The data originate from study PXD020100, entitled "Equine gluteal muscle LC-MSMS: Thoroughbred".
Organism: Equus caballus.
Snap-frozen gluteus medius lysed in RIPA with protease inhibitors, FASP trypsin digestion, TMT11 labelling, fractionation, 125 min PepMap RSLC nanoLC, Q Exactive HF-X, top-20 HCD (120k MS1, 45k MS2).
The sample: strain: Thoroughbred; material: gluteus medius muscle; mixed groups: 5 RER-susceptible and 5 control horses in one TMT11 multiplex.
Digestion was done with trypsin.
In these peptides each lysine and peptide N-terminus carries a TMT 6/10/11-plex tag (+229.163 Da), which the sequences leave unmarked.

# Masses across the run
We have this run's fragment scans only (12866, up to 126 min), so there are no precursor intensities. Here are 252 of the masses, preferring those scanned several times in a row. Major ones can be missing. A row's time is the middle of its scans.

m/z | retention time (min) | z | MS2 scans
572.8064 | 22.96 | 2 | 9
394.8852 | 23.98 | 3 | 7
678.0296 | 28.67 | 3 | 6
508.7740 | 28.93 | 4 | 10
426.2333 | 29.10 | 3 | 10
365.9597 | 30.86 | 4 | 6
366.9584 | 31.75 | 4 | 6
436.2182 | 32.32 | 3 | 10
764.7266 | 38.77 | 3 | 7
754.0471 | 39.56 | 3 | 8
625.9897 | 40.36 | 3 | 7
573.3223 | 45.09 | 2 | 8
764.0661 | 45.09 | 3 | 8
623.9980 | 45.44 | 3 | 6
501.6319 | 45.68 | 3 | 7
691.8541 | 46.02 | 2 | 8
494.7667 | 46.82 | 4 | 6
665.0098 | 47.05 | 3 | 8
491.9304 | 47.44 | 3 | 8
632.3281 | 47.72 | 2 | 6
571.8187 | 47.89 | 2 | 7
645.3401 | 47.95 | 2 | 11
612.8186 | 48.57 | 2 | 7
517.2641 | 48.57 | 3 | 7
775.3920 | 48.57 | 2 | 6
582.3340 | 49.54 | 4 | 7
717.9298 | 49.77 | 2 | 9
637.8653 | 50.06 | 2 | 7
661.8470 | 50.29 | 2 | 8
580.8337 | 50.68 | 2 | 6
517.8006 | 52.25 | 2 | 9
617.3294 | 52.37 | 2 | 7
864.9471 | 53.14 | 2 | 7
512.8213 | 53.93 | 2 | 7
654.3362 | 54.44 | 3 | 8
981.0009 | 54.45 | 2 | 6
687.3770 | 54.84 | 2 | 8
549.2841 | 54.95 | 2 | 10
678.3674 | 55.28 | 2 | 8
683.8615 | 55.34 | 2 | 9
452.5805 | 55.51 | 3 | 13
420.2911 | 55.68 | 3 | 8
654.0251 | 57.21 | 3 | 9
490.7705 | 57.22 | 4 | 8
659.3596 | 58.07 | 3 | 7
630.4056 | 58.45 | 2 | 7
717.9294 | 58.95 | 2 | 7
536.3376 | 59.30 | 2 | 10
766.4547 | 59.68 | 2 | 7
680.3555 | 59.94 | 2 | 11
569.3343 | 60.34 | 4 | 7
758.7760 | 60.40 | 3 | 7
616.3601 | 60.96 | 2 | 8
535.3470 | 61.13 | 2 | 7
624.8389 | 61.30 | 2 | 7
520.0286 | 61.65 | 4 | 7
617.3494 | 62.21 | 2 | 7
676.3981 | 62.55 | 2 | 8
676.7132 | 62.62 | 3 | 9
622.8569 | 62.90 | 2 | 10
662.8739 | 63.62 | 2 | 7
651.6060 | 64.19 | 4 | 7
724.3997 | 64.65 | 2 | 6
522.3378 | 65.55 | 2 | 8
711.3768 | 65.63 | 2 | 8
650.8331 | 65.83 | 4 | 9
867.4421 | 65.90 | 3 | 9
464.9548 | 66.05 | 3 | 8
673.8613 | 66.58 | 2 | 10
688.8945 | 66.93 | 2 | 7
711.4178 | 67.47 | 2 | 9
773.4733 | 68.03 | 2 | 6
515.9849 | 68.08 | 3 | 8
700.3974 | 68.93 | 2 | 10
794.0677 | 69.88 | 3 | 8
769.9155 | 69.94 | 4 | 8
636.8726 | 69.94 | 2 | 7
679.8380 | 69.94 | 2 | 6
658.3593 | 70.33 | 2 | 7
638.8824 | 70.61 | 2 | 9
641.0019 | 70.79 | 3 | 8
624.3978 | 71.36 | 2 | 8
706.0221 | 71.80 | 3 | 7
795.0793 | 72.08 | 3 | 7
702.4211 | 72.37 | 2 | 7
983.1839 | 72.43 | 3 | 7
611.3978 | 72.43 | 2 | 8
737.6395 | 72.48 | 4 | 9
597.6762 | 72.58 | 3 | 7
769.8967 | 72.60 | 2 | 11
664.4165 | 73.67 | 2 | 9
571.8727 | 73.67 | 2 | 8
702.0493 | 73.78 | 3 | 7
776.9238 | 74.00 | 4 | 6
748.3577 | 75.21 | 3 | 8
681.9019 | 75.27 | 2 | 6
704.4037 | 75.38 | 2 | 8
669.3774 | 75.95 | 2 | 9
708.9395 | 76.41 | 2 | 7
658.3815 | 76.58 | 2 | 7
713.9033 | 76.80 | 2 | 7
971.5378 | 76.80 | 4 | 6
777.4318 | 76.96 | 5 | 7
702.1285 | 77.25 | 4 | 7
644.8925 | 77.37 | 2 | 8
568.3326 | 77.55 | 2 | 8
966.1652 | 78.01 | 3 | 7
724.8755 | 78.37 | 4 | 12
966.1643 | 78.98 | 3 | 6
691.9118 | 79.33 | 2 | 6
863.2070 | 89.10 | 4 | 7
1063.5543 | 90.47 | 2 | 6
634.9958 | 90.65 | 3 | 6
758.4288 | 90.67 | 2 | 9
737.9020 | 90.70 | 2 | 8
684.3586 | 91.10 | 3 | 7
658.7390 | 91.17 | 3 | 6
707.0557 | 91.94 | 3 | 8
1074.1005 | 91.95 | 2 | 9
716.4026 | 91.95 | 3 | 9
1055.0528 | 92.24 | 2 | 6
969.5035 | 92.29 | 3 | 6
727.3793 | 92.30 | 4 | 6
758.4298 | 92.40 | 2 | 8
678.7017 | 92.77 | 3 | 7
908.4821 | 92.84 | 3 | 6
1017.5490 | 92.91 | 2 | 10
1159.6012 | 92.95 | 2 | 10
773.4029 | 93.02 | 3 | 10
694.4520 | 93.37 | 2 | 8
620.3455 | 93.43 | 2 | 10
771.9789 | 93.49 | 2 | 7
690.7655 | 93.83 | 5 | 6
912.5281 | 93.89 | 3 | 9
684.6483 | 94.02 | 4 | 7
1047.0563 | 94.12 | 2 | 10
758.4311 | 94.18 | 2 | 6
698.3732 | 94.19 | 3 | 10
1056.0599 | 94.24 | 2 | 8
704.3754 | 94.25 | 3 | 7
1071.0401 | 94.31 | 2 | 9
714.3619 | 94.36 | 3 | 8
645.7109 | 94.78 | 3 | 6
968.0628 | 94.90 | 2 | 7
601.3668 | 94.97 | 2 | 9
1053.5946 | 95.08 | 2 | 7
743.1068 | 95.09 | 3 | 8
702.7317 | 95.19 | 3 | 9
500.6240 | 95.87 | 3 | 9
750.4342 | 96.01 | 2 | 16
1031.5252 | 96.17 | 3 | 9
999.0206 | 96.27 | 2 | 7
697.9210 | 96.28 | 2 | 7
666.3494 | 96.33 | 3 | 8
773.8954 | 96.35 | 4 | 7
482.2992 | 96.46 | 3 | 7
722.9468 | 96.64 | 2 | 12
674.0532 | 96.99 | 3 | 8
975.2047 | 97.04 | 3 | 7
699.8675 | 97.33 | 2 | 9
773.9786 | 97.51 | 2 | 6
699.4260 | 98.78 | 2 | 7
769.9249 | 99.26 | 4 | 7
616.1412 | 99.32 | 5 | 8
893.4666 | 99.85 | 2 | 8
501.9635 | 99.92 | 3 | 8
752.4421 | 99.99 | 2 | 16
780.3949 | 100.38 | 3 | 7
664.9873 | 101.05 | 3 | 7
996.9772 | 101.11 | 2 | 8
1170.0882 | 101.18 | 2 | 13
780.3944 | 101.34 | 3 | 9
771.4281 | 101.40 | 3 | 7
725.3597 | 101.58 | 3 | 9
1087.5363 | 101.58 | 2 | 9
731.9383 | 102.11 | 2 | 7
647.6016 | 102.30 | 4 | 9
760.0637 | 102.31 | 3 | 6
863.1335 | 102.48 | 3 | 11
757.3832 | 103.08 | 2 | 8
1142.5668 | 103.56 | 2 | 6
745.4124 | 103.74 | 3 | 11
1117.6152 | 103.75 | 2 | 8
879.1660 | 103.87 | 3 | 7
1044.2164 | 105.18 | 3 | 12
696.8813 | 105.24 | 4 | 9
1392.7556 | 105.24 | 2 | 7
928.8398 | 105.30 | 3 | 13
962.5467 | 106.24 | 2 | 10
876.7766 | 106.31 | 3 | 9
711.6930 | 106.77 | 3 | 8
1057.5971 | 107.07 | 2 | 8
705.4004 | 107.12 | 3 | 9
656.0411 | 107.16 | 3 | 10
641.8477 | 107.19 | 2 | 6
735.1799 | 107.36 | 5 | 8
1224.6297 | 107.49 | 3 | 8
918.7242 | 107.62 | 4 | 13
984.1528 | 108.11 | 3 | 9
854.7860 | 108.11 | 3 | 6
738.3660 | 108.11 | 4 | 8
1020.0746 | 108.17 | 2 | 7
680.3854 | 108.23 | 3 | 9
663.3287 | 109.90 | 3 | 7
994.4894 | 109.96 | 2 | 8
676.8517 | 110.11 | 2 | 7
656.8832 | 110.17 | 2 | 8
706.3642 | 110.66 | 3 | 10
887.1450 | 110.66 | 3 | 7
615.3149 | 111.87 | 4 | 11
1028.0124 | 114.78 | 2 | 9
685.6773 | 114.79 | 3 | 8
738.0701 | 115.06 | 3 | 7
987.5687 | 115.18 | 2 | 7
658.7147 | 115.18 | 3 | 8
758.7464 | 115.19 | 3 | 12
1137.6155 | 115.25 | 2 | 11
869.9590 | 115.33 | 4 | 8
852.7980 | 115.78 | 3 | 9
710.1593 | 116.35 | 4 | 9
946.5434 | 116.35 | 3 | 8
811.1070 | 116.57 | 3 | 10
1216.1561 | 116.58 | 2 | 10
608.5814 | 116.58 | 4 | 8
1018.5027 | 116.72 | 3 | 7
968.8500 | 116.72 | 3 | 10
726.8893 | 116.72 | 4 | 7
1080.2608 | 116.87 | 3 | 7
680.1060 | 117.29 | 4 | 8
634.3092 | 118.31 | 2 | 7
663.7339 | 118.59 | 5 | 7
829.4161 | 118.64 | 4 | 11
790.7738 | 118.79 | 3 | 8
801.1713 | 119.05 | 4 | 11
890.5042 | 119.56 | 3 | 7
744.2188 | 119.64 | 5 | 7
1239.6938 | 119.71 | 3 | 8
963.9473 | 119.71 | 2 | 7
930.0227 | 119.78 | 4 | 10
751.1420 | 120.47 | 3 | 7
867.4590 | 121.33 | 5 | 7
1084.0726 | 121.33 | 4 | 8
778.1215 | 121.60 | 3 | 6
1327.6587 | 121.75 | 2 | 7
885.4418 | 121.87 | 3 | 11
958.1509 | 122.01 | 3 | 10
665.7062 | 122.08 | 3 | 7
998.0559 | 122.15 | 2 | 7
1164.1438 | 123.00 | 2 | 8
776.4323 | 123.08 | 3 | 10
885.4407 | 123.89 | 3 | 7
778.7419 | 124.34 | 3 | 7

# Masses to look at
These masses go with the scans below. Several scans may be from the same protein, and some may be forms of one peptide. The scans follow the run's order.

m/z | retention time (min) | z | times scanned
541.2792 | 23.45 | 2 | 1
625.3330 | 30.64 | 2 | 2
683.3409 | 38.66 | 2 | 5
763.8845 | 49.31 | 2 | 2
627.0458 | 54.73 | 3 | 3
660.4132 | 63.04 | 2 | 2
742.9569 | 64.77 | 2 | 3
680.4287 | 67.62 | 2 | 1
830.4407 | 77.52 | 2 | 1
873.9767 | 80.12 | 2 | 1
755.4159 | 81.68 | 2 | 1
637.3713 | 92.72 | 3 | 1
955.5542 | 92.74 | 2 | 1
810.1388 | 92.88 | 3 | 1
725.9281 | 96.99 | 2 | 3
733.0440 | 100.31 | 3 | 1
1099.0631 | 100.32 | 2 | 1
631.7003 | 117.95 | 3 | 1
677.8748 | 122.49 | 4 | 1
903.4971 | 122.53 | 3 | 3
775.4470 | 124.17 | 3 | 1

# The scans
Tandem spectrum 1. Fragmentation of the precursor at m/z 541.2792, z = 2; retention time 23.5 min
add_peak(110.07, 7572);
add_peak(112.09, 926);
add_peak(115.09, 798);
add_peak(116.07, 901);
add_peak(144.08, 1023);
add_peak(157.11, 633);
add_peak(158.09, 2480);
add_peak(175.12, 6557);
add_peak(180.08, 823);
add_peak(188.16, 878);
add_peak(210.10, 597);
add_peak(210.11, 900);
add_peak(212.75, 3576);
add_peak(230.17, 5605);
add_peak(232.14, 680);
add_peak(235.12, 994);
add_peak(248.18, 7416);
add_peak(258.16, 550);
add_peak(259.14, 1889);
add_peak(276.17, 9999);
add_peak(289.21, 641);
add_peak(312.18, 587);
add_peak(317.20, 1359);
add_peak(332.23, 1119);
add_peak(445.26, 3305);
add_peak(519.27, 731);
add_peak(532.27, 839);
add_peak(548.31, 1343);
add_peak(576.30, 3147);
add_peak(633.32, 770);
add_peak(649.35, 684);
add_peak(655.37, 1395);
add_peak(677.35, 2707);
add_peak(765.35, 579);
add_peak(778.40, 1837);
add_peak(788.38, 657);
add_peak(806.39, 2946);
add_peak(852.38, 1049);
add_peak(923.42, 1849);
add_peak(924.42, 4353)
Explained peaks: 175.12 y1 +R, 276.17 y2 +T, 765.35 y6, 317.20 b1 +S, 445.26 b2 +Q, 576.30 b3 +M, 677.35 b4 +T, 806.39 b5 +E, 157.11 y1-H2O, 158.09 y1-NH3, 258.16 y2-H2O, 259.14 y2-NH3, 788.38 b5-H2O, 289.21 a1, 548.31 a3, 649.35 a4, 778.40 a5, 532.27 p-H2O^2, 112.09 immonium R-NH3, 230.17 intact tag
Sequence: SQMTETR (confidence 99%)

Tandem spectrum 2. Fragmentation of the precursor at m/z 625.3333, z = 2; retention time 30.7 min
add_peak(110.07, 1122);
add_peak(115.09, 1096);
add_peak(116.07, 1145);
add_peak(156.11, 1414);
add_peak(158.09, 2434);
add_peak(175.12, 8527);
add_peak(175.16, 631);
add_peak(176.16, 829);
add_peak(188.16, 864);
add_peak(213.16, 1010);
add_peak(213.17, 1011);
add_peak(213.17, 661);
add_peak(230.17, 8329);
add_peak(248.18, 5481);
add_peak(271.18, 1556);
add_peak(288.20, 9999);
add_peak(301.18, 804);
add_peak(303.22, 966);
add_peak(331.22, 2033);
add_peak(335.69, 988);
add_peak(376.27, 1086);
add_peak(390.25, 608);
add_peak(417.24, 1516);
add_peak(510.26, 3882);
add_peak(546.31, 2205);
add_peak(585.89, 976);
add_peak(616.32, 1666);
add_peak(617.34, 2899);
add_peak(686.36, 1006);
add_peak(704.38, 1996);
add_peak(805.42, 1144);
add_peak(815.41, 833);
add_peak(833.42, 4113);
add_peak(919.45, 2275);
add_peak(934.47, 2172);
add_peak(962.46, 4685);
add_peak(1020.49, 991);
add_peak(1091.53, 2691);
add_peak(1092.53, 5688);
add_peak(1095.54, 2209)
Explained peaks: 175.12 y1 +R, 288.20 y2 +I, 417.24 y3 +E, 919.45 y8, 331.22 b1 +T, 546.31 b3 +SQ, 617.34 b4 +A, 704.38 b5 +S, 833.42 b6 +E, 962.46 b7 +E, 158.09 y1-NH3, 271.18 y2-NH3, 686.36 b5-H2O, 815.41 b6-H2O, 303.22 a1, 390.25 a2, 805.42 a6, 934.47 a7, 616.32 p-H2O^2, 230.17 intact tag
Sequence: TSQASEEIR (confidence 99%)

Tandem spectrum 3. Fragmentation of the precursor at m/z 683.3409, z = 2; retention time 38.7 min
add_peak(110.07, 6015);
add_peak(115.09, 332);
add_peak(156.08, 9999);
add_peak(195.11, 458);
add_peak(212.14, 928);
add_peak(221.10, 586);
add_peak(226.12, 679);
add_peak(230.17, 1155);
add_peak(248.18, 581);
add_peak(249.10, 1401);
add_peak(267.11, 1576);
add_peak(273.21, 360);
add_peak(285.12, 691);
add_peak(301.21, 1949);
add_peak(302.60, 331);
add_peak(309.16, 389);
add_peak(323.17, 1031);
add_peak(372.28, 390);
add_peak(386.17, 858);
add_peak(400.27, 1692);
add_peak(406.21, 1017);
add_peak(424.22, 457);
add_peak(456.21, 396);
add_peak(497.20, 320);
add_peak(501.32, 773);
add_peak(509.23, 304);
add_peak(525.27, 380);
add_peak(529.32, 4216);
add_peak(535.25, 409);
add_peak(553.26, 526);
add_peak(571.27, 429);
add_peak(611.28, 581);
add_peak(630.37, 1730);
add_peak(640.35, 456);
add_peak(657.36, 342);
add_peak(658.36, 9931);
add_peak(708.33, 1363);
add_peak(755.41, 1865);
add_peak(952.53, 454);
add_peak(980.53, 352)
Explained peaks: 156.08 y1 +H, 285.12 y2 +E, 386.17 y3 +T, 611.28 y5 +PQ, 708.33 y6 +P, 301.21 b1 +A, 400.27 b2 +V, 529.32 b3 +E, 658.36 b4 +E, 755.41 b5 +P, 980.53 b7 +PQ, 267.11 y2-H2O, 497.20 y4-NH3, 640.35 b4-H2O, 273.21 a1, 372.28 a2, 501.32 a3, 630.37 a4, 952.53 a7, 195.11 int(PP), 226.12 int(PQ), 323.17 int(PPQ), 424.22 int(PPQT), 456.21 int(PQTE), 553.26 int(PPQTE), 110.07 immonium H, 230.17 intact tag
Sequence: AVEEPPQTEH (confidence 99%)

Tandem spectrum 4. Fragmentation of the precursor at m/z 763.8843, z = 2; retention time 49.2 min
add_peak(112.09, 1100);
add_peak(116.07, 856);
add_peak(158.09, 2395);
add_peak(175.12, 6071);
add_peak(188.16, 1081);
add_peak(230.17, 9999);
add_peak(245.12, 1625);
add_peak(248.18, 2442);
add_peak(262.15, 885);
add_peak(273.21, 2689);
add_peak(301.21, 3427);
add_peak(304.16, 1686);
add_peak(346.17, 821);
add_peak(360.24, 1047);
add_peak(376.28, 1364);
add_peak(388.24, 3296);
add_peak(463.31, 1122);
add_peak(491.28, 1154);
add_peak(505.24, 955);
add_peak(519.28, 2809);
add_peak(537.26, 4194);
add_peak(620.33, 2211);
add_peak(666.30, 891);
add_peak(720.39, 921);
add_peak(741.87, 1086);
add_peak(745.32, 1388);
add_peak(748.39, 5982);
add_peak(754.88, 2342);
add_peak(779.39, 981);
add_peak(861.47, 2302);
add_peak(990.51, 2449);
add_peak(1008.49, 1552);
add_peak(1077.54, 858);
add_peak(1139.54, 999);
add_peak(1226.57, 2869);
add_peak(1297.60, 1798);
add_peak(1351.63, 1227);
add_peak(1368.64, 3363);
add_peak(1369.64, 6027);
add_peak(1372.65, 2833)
Explained peaks: 175.12 y1 +R, 262.15 y2 +S, 537.26 y5 +SST, 666.30 y6 +E, 779.39 y7 +L, 1008.49 y9 +TQ, 1139.54 y10 +M, 1226.57 y11 +S, 301.21 b1 +A, 388.24 b2 +S, 519.28 b3 +M, 620.33 b4 +T, 748.39 b5 +Q, 861.47 b6 +L, 990.51 b7 +E, 1077.54 b8 +S, 158.09 y1-NH3, 245.12 y2-NH3, 346.17 y3-NH3, 273.21 a1, 360.24 a2, 491.28 a3, 720.39 a5, 754.88 p-H2O^2, 112.09 immonium R-NH3, 230.17 intact tag
Sequence: ASMTQLESSTSR (confidence 99%)

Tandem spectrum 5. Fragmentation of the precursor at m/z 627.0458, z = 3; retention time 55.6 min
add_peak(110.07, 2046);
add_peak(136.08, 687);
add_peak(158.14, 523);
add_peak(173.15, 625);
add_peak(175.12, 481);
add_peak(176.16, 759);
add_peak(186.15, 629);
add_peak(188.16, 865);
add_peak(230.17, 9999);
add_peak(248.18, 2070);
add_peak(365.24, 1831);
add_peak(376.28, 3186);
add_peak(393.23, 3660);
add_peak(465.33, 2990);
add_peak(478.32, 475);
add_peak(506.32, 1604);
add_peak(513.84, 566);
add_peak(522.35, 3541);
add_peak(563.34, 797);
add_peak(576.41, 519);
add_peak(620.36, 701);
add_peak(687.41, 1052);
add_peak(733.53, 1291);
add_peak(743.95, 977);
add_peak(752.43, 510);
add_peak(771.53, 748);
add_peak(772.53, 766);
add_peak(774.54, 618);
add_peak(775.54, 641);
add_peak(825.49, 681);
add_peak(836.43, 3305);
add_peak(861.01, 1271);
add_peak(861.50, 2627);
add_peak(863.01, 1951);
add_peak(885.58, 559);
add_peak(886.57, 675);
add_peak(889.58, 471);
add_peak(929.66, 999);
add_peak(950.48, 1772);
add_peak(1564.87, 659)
Explained peaks: 376.28 y1 +K, 733.53 y2 +K, 929.66 y4 +PV, 465.33 y4^2, 522.35 y5^2 +N, 687.41 y9^2, 743.95 y10^2 +L, 393.23 b1 +Y, 506.32 b2 +L, 563.34 b3 +G, 620.36 b4 +G, 836.43 b6 +TD, 950.48 b7 +N, 752.43 b10^2 +PVK, 513.84 y5-NH3^2, 365.24 a1, 478.32 a2, 136.08 immonium Y, 230.17 intact tag
Sequence: YLGGTDNPVKK (confidence 98%)

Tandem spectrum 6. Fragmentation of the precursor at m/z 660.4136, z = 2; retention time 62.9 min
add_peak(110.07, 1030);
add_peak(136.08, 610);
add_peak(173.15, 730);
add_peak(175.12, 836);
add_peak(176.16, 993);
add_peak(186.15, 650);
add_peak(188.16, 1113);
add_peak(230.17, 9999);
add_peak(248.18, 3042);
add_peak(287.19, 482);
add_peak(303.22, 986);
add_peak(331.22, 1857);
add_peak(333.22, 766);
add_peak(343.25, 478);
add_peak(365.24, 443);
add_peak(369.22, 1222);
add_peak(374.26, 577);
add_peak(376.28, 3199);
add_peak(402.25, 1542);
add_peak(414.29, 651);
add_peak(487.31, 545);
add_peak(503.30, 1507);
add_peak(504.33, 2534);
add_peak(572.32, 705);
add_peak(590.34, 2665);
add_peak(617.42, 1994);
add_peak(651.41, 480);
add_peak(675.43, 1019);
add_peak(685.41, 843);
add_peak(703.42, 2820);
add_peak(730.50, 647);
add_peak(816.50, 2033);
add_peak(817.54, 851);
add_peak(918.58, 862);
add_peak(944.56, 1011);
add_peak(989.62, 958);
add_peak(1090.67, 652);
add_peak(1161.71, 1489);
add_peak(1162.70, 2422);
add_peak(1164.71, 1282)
Explained peaks: 376.28 y1 +K, 504.33 y2 +Q, 617.42 y3 +L, 730.50 y4 +L, 817.54 y5 +S, 918.58 y6 +T, 989.62 y7 +A, 331.22 b1 +T, 402.25 b2 +A, 503.30 b3 +T, 590.34 b4 +S, 703.42 b5 +L, 816.50 b6 +L, 944.56 b7 +Q, 487.31 y2-NH3, 572.32 b4-H2O, 685.41 b5-H2O, 303.22 a1, 374.26 a2, 675.43 a5, 651.41 p-H2O^2, 230.17 intact tag
Sequence: TATSLLQK (confidence 99%)

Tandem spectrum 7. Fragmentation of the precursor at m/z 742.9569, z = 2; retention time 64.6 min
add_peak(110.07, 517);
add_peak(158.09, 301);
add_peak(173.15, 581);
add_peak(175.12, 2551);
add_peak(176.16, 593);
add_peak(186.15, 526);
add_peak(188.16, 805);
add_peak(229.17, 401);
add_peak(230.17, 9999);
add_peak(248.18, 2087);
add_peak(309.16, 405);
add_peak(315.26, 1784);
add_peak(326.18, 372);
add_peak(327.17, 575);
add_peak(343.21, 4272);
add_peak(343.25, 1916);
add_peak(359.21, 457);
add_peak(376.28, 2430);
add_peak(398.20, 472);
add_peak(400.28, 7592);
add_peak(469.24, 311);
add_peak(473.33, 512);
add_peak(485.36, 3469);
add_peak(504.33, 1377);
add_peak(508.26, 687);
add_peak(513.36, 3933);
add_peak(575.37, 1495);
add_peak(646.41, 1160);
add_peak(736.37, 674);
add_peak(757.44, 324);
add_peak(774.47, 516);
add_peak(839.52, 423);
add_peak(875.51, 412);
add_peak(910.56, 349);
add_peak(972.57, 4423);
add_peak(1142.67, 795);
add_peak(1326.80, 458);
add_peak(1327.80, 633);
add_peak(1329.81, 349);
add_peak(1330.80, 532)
Explained peaks: 376.28 y1 +K, 504.33 y2 +Q, 575.37 y3 +A, 646.41 y4 +A, 774.47 y5 +Q, 875.51 y6 +T, 972.57 y7 +P, 1142.67 y9 +GI, 343.25 b1 +I, 400.28 b2 +G, 513.36 b3 +I, 839.52 b6 +PTQ, 910.56 b7 +A, 757.44 y5-NH3, 315.26 a1, 485.36 a3, 309.16 int(PTQ-H2O), 327.17 int(PTQ), 398.20 int(PTQA), 469.24 int(PTQAA), 230.17 intact tag
Sequence: IGIPTQAAQK (confidence 99%)

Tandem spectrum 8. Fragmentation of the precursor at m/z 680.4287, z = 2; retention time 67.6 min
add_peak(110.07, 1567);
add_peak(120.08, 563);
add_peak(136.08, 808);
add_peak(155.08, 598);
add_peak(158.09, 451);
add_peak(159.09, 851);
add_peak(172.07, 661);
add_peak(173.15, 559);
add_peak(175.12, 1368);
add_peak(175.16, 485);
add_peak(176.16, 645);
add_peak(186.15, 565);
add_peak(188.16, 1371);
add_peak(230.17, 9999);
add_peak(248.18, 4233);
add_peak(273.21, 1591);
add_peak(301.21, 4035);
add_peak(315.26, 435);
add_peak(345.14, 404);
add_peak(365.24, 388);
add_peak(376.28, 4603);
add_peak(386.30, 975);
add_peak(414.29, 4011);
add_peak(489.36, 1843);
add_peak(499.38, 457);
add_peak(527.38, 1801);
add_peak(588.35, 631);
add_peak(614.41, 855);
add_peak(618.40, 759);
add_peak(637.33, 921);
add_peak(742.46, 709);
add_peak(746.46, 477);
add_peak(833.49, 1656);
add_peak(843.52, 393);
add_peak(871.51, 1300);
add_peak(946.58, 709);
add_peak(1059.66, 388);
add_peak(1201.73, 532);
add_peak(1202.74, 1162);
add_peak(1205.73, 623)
Explained peaks: 376.28 y1 +K, 489.36 y2 +I, 618.40 y3 +E, 746.46 y4 +Q, 833.49 y5 +S, 946.58 y6 +I, 1059.66 y7 +L, 301.21 b1 +A, 414.29 b2 +L, 527.38 b3 +I, 614.41 b4 +S, 742.46 b5 +Q, 871.51 b6 +E, 273.21 a1, 386.30 a2, 499.38 a3, 843.52 a6, 345.14 int(SQE), 230.17 intact tag
Sequence: ALISQEIK (confidence 99%)

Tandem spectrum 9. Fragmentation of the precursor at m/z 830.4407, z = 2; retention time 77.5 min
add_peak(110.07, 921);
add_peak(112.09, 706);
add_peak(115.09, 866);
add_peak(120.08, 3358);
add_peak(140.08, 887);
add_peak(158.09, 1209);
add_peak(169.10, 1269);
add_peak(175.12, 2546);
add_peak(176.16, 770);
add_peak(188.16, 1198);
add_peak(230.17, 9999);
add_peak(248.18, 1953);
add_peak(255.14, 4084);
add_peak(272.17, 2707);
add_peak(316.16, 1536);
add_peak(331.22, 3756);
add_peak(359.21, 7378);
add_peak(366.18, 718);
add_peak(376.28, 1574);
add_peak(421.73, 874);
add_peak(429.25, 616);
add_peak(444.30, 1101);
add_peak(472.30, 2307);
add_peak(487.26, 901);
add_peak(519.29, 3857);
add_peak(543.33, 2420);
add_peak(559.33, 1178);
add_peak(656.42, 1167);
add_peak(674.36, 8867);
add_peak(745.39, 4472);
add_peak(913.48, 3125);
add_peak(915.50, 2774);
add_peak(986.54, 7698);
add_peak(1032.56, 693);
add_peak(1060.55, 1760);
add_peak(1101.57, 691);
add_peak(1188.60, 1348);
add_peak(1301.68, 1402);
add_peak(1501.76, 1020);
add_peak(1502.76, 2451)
Explained peaks: 175.12 y1 +R, 272.17 y2 +P, 487.26 y4 +SQ, 915.50 y8, 986.54 y9 +A, 1101.57 y10 +D, 1188.60 y11 +S, 1301.68 y12 +L, 359.21 b1 +E, 472.30 b2 +L, 559.33 b3 +S, 674.36 b4 +D, 745.39 b5 +A, 913.48 b7 +PA, 1060.55 b8 +F, 158.09 y1-NH3, 255.14 y2-NH3, 331.22 a1, 444.30 a2, 1032.56 a8, 169.10 int(AP), 316.16 int(PAF), 429.25 int(PAFI), 112.09 immonium R-NH3, 120.08 immonium F, 230.17 intact tag
Sequence: ELSDAPAFISQPR (confidence 99%)

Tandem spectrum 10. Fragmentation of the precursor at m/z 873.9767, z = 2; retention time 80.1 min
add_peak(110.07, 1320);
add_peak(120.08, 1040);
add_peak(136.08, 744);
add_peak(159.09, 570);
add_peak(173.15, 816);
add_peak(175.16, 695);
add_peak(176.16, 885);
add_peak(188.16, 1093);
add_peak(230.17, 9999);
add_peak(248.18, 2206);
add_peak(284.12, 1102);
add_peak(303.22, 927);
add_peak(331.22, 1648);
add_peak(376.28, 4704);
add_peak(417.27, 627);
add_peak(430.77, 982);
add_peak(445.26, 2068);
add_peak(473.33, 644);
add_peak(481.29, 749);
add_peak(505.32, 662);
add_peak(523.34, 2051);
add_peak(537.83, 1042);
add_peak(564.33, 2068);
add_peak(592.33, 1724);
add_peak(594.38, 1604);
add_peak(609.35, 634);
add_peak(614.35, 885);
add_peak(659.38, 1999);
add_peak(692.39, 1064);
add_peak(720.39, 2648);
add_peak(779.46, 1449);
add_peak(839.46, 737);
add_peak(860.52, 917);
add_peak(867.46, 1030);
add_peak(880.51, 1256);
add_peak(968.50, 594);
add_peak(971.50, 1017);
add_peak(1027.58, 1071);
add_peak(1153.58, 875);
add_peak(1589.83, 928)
Explained peaks: 376.28 y1 +K, 523.34 y2 +F, 594.38 y3 +A, 779.46 y5 +GQ, 880.51 y6 +T, 1027.58 y7 +F, 331.22 b1 +T, 445.26 b2 +N, 592.33 b3 +F, 720.39 b4 +Q, 867.46 b5 +F, 968.50 b6 +T, 1153.58 b8 +GQ, 303.22 a1, 417.27 a2, 564.33 a3, 692.39 a4, 839.46 a5, 120.08 immonium F, 230.17 intact tag
Sequence: TNFQFTGQAFK (confidence 99%)

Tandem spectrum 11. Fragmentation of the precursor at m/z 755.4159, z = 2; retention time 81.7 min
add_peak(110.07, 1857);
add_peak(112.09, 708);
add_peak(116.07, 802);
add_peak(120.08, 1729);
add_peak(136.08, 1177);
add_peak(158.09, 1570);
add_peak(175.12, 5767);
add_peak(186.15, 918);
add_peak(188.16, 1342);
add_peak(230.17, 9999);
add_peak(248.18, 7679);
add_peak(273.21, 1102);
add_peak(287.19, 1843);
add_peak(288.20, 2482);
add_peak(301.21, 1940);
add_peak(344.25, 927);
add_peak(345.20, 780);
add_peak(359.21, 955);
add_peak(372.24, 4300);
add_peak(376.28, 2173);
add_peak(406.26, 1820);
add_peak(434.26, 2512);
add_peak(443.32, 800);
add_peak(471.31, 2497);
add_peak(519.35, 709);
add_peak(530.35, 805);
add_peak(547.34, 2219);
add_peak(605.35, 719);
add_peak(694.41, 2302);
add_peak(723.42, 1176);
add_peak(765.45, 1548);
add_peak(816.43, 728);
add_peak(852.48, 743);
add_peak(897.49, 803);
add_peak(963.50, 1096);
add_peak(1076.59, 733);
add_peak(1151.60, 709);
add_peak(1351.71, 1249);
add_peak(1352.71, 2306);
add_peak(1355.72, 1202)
Explained peaks: 175.12 y1 +R, 816.43 y8, 963.50 y9 +F, 1076.59 y10 +L, 287.19 b1 +G, 434.26 b2 +F, 547.34 b3 +L, 694.41 b4 +F, 765.45 b5 +A, 852.48 b6 +S, 1151.60 b9 +GQN, 158.09 y1-NH3, 406.26 a2, 519.35 a3, 112.09 immonium R-NH3, 120.08 immonium F, 230.17 intact tag
Sequence: GFLFASGQNLAR (confidence 99%)

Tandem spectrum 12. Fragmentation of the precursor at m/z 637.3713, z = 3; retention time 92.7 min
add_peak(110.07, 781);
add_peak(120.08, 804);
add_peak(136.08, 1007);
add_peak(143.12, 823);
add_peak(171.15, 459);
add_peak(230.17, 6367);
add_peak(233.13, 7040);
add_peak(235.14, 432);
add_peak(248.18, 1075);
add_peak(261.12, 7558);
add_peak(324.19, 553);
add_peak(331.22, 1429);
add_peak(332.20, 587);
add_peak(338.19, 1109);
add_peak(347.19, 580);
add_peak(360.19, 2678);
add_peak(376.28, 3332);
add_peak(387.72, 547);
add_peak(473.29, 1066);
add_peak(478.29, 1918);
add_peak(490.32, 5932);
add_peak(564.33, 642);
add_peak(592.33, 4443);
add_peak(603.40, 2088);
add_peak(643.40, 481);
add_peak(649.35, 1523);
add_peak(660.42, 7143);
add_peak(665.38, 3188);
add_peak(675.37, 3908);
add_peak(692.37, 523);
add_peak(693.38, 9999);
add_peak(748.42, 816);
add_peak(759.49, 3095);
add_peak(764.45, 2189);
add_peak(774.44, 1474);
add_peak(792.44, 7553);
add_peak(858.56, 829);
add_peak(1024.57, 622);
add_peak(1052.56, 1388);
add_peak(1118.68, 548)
Explained peaks: 376.28 y1 +K, 490.32 y2 +N, 603.40 y3 +L, 660.42 y4 +G, 759.49 y5 +V, 858.56 y6 +V, 1118.68 y8 +PY, 331.22 b1 +T, 478.29 b2 +F, 592.33 b3 +N, 693.38 b4 +T, 792.44 b5 +V, 1052.56 b7 +PY, 473.29 y2-NH3, 643.40 y4-NH3, 675.37 b4-H2O, 774.44 b5-H2O, 564.33 a3, 665.38 a4, 764.45 a5, 1024.57 a7, 233.13 int(PY-CO), 261.12 int(PY), 360.19 int(VPY), 120.08 immonium F, 136.08 immonium Y, 230.17 intact tag
Sequence: TFNTVPYVVGLNK (confidence 99%)

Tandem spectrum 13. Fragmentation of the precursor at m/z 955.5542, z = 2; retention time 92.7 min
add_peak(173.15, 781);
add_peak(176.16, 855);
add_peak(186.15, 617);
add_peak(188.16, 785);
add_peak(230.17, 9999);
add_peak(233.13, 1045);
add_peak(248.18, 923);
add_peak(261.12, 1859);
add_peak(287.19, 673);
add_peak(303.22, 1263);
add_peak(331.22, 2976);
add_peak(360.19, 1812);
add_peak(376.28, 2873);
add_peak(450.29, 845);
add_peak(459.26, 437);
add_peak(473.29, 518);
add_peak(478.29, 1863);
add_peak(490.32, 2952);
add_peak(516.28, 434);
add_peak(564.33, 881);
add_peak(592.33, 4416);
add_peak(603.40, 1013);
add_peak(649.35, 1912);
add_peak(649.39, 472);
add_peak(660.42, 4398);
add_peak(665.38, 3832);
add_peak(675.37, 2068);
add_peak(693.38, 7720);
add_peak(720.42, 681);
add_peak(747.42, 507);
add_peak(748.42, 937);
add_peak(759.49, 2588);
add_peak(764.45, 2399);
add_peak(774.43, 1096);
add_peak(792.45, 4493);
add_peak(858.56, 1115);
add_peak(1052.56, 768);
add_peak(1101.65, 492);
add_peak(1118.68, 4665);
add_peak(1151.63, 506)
The same neutral mass as scan 12, at another charge and at about the same time. The peaks in common include scan 12's b7, y1, y2, y3, y4, y5, y6 and y8.
Explained peaks: 376.28 y1 +K, 490.32 y2 +N, 603.40 y3 +L, 660.42 y4 +G, 759.49 y5 +V, 858.56 y6 +V, 1118.68 y8 +PY, 331.22 b1 +T, 478.29 b2 +F, 592.33 b3 +N, 693.38 b4 +T, 792.45 b5 +V, 1052.56 b7 +PY, 1151.63 b8 +V, 473.29 y2-NH3, 1101.65 y8-NH3, 675.37 b4-H2O, 774.43 b5-H2O, 303.22 a1, 450.29 a2, 564.33 a3, 665.38 a4, 764.45 a5, 233.13 int(PY-CO), 261.12 int(PY), 360.19 int(VPY), 459.26 int(VPYV), 516.28 int(PYVVG), 230.17 intact tag
Sequence: TFNTVPYVVGLNK (confidence 99%)

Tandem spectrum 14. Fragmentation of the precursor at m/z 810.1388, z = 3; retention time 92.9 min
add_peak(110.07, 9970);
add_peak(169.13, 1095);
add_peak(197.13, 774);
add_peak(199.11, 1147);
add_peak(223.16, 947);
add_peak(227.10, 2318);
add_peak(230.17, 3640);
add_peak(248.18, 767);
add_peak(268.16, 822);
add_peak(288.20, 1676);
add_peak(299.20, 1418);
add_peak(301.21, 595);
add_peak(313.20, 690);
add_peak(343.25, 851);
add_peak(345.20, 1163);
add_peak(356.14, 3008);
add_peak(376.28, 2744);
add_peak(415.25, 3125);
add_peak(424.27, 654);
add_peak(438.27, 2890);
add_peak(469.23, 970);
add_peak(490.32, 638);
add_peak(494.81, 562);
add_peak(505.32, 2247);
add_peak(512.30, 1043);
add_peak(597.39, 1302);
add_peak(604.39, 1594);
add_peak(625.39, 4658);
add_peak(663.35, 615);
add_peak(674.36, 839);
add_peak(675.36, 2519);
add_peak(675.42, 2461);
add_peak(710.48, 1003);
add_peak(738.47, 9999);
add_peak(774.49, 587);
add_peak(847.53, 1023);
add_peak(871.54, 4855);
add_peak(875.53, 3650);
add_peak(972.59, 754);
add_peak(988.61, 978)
Explained peaks: 376.28 y1 +K, 505.32 y2 +E, 604.39 y3 +V, 675.42 y4 +A, 774.49 y5 +V, 871.54 y6 +P, 972.59 y7 +T, 301.21 b1 +A, 415.25 b2 +N, 512.30 b3 +P, 625.39 b4 +I, 738.47 b5 +L, 875.53 b6 +H, 438.27 b6^2, 988.61 b7 +I, 494.81 b7^2, 597.39 a4, 710.48 a5, 847.53 a6, 169.13 int(PV-CO), 197.13 int(PV), 199.11 int(TP), 227.10 int(PE), 268.16 int(PVA), 356.14 int(PEE), 469.23 int(IPEE), 110.07 immonium H, 230.17 intact tag
Sequence: ANPILHIPEELTPVAVEK (confidence 99%)

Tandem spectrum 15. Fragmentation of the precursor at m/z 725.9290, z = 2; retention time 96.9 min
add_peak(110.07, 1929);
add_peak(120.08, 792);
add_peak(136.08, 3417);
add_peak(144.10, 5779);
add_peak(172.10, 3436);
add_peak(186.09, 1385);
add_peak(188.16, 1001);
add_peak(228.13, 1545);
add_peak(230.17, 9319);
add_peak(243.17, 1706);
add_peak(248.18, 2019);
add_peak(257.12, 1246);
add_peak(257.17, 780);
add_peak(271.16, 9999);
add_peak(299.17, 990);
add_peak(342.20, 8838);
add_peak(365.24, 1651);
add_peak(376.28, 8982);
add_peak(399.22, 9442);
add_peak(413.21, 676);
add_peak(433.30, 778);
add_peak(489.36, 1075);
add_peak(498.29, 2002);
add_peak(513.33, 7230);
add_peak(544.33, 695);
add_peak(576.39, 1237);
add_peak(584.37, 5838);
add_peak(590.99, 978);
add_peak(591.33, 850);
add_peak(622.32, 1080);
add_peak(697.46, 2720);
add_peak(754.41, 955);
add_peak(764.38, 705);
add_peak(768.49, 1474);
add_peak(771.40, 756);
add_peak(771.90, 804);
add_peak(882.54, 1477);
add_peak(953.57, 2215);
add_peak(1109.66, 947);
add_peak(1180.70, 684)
Explained peaks: 376.28 y1 +K, 489.36 y2 +I, 576.39 y3 +S, 136.08 immonium Y, 230.17 intact tag
Sequence: RYYYSIK (confidence 65%)

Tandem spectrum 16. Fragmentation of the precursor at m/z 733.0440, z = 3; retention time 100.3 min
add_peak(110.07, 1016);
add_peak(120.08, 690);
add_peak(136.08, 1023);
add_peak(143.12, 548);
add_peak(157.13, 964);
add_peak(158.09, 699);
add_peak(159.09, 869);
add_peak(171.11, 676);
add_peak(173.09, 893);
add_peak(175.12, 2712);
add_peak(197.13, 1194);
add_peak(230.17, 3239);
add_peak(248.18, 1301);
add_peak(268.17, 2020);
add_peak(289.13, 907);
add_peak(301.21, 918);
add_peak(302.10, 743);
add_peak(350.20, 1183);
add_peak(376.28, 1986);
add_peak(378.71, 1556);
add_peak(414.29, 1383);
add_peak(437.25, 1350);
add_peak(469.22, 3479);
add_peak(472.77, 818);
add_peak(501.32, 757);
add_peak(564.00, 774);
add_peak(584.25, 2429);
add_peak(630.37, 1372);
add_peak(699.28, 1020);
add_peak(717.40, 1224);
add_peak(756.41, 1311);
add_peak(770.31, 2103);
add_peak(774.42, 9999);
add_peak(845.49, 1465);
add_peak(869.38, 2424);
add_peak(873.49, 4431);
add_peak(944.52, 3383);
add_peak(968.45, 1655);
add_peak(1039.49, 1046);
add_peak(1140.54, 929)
Explained peaks: 175.12 y1 +R, 469.22 y3 +YM, 584.25 y4 +D, 699.28 y5 +D, 770.31 y6 +A, 869.38 y7 +V, 968.45 y8 +V, 1039.49 y9 +A, 1140.54 y10 +T, 301.21 b1 +A, 414.29 b2 +I, 501.32 b3 +S, 630.37 b4 +E, 717.40 b5 +S, 774.42 b6 +G, 873.49 b7 +V, 944.52 b8 +A, 158.09 y1-NH3, 289.13 y2-NH3, 756.41 b6-H2O, 845.49 a7, 143.12 int(VA-CO), 171.11 int(VA), 173.09 int(TA), 302.10 int(ADD), 136.08 immonium Y, 230.17 intact tag
Sequence: AISESGVALTAVVADDYMR (confidence 99%)

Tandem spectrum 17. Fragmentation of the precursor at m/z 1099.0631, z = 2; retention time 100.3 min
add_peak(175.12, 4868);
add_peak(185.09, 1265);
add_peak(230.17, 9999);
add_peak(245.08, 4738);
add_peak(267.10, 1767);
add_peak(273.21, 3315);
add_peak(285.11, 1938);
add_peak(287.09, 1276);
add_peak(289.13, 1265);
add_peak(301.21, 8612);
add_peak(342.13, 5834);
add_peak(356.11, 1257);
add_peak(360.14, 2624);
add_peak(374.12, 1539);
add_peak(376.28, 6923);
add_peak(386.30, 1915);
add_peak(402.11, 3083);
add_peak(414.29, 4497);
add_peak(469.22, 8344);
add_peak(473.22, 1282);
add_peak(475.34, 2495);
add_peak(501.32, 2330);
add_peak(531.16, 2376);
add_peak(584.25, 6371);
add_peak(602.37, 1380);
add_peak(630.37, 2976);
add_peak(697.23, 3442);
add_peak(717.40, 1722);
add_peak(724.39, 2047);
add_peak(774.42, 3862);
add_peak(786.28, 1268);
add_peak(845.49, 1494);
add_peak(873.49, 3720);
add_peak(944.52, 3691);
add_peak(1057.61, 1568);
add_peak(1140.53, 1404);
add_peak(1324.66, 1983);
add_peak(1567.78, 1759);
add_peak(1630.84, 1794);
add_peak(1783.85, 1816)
Same neutral mass as scan 16, at another charge and at about the same time. The peaks in common include scan 16's b5, b6, b7, b8, y1, y3, y4 and y10.
Explained peaks: 175.12 y1 +R, 469.22 y3 +YM, 584.25 y4 +D, 1140.53 y10, 1324.66 y12 +AL, 1567.78 y15 +SGV, 1783.85 y17 +SE, 301.21 b1 +A, 414.29 b2 +I, 501.32 b3 +S, 630.37 b4 +E, 717.40 b5 +S, 774.42 b6 +G, 873.49 b7 +V, 944.52 b8 +A, 1057.61 b9 +L, 289.13 y2-NH3, 273.21 a1, 386.30 a2, 602.37 a4, 845.49 a7, 230.17 intact tag
Sequence: AISESGVALTAVVADDYMR (confidence 99%)

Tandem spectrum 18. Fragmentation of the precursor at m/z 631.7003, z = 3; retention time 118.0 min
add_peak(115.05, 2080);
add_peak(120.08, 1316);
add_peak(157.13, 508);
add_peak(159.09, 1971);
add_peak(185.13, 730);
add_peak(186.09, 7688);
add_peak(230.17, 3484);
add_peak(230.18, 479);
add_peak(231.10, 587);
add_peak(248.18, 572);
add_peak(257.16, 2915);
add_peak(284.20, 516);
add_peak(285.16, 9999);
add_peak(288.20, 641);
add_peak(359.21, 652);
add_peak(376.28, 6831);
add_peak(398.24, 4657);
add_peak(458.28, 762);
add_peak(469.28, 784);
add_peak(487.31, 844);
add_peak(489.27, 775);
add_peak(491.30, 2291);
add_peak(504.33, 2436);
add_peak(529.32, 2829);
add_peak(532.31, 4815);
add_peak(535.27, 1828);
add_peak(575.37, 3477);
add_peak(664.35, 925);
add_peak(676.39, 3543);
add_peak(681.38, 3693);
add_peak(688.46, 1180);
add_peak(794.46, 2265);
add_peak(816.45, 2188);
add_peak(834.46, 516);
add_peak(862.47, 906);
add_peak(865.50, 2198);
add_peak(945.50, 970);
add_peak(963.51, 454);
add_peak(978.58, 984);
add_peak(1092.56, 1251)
Explained peaks: 376.28 y1 +K, 504.33 y2 +Q, 575.37 y3 +A, 688.46 y4 +L, 359.21 b1 +E, 458.28 b2 +V, 529.32 b3 +A, 676.39 b4 +F, 862.47 b5 +W, 963.51 b6 +T, 1092.56 b7 +E, 487.31 y2-NH3, 945.50 b6-H2O, 120.08 immonium F, 159.09 immonium W, 230.17 intact tag
Sequence: EVAFWTELLAQK (confidence 99%)

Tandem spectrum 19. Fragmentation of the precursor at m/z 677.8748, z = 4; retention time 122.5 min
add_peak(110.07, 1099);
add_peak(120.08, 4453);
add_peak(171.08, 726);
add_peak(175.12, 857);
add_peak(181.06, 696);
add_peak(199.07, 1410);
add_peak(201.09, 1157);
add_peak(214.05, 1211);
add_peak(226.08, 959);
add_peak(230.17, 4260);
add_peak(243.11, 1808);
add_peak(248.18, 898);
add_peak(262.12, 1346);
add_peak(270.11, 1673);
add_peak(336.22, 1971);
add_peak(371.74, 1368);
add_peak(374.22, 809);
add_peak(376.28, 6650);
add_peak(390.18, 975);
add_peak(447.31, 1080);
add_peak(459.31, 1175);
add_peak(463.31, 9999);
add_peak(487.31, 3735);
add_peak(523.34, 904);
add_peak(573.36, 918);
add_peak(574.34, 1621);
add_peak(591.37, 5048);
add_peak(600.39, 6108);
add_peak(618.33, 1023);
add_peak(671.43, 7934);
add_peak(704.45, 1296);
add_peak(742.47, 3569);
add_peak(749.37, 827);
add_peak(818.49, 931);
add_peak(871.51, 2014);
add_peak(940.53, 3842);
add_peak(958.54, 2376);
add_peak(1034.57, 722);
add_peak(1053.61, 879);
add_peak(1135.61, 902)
Explained peaks: 376.28 y1 +K, 463.31 y2 +S, 591.37 y3 +Q, 704.45 y4 +L, 818.49 y5 +N, 1034.57 y7 +SE, 1135.61 y8 +T, 374.22 b2 +SG, 487.31 b3 +I, 600.39 b4 +L, 671.43 b5 +A, 742.47 b6 +A, 871.51 b7 +E, 958.54 b8 +S, 573.36 y3-H2O, 574.34 y3-NH3, 940.53 b8-H2O, 1053.61 b9-H2O, 459.31 a3, 201.09 int(AE), 243.11 int(NQ), 262.12 int(FN), 390.18 int(FNQ), 120.08 immonium F, 230.17 intact tag
Sequence: SGILAAESIFNQLTSENLQSK (confidence 99%)

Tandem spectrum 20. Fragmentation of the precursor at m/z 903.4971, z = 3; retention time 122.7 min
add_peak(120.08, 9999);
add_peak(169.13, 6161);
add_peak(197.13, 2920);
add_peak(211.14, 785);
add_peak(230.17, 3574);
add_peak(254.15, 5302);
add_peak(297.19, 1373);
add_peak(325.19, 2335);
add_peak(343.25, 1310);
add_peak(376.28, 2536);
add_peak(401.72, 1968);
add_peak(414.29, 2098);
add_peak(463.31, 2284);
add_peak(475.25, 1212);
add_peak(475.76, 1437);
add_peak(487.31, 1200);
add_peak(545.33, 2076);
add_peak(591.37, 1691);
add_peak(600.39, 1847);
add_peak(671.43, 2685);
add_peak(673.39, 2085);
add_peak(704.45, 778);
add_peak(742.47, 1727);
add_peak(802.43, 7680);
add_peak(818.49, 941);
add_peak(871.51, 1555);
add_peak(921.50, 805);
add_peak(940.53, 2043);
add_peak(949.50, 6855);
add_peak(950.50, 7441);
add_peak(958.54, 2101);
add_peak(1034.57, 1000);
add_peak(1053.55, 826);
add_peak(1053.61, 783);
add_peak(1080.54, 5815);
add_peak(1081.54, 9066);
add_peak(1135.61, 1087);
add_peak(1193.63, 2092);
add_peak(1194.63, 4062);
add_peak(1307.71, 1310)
The same neutral mass as scan 19, at another charge and at about the same time. Recurring here: scan 19's b8, y1, y2, y3, y4, y5, y7 and y8.
Explained peaks: 376.28 y1 +K, 463.31 y2 +S, 591.37 y3 +Q, 704.45 y4 +L, 818.49 y5 +N, 1034.57 y7 +SE, 1135.61 y8 +T, 487.31 b3 +SGI, 600.39 b4 +L, 671.43 b5 +A, 742.47 b6 +A, 871.51 b7 +E, 958.54 b8 +S, 940.53 b8-H2O, 1053.61 b9-H2O, 120.08 immonium F, 230.17 intact tag
Sequence: SGILAAESIFNQLTSENLQSK (confidence 99%)

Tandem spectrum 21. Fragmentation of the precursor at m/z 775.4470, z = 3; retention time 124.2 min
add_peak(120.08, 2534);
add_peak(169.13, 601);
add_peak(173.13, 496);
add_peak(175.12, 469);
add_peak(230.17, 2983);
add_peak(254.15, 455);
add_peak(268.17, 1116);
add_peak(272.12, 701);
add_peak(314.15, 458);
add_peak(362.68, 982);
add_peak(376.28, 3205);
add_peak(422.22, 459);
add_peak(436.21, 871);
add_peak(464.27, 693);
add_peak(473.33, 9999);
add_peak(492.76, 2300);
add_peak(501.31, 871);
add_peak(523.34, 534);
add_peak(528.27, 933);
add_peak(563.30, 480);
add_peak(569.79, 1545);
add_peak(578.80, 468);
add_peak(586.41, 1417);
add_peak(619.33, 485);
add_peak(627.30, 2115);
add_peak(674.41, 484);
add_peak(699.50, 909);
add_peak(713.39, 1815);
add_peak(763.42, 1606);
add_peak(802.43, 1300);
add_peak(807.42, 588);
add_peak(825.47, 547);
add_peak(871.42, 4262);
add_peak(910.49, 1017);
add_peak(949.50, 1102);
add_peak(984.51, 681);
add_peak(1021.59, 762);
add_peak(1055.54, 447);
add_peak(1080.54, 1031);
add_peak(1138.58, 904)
Explained peaks: 376.28 y1 +K, 473.33 y2 +P, 586.41 y3 +L, 699.50 y4 +L, 627.30 b3 +M[Oxidation]SY, 871.42 b5 +PF, 984.51 b6 +L, 1055.54 b7 +A, 563.30 b3-CH4SO, 807.42 b5-CH4SO, 1138.58 b8-H2O, 272.12 int(VDG), 120.08 immonium F, 230.17 intact tag
Sequence: M[Oxidation]SYPFLATVVDGVLLPK (confidence 99%)
Apparently also in the isolation window: LAMQEFMILPVGASSFK (3+), giving 523.34 y2, 802.43 b5, 825.47 y6, 949.50 b6, 1021.59 y8, 1080.54 b7

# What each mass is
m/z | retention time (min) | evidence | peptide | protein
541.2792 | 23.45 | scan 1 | SQMTETR | TTN
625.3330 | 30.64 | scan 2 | TSQASEEIR | TTN
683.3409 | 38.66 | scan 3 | AVEEPPQTEH | Carboxylic ester hydrolase (A0A9L0SFT5)
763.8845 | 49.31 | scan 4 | ASMTQLESSTSR | TTN
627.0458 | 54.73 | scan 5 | YLGGTDNPVKK | Carboxylic ester hydrolase (A0A9L0SFT5)
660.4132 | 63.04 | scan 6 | TATSLLQK | Carboxylic ester hydrolase (A0A9L0SFT5)
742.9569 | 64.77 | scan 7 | IGIPTQAAQK | Carboxylic ester hydrolase (A0A9L0SFT5)
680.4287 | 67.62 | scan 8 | ALISQEIK | TTN
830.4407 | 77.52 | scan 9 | ELSDAPAFISQPR | TTN
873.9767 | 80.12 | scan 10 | TNFQFTGQAFK | TTN
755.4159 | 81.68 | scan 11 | GFLFASGQNLAR | LAP3
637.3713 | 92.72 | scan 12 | TFNTVPYVVGLNK | Carboxylic ester hydrolase (A0A9L0SFT5)
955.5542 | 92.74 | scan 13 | TFNTVPYVVGLNK | Carboxylic ester hydrolase (A0A9L0SFT5)
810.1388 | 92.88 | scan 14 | ANPILHIPEELTPVAVEK | Carboxylic ester hydrolase (A0A9L0SFT5)
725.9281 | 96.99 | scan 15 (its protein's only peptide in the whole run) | RYYYSIK (uncertain) | LAMA5, if the peptide is right (rests on one peptide)
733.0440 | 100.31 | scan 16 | AISESGVALTAVVADDYMR | Carboxylic ester hydrolase (A0A9L0SFT5)
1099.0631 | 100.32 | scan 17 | AISESGVALTAVVADDYMR | Carboxylic ester hydrolase (A0A9L0SFT5)
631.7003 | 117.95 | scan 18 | EVAFWTELLAQK | Carboxylic ester hydrolase (A0A9L0SFT5)
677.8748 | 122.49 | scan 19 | SGILAAESIFNQLTSENLQSK | ETFDH
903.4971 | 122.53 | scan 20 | SGILAAESIFNQLTSENLQSK | ETFDH
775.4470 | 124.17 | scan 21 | M[Oxidation]SYPFLATVVDGVLLPK | Carboxylic ester hydrolase (A0A9L0SFT5)

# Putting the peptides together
- Scans 1, 2, 4, 8, 9 and 10: 6 peptides of Titin (TTN, A0A5F5PKC5). These scans cover residues 33410-33416, 33698-33708, 33911-33918, 33963-33971, 34064-34076 and 34242-34253 of its 34359 residues.
- Scans 3, 5, 6, 7, 12, 13, 14, 16, 17, 18 and 21: 9 peptides of Carboxylic ester hydrolase (LOC100050685, A0A9L0SFT5). These scans cover residues 244-262, 301-317, 327-339, 363-399, 515-524 and 529-550 of its 550 residues.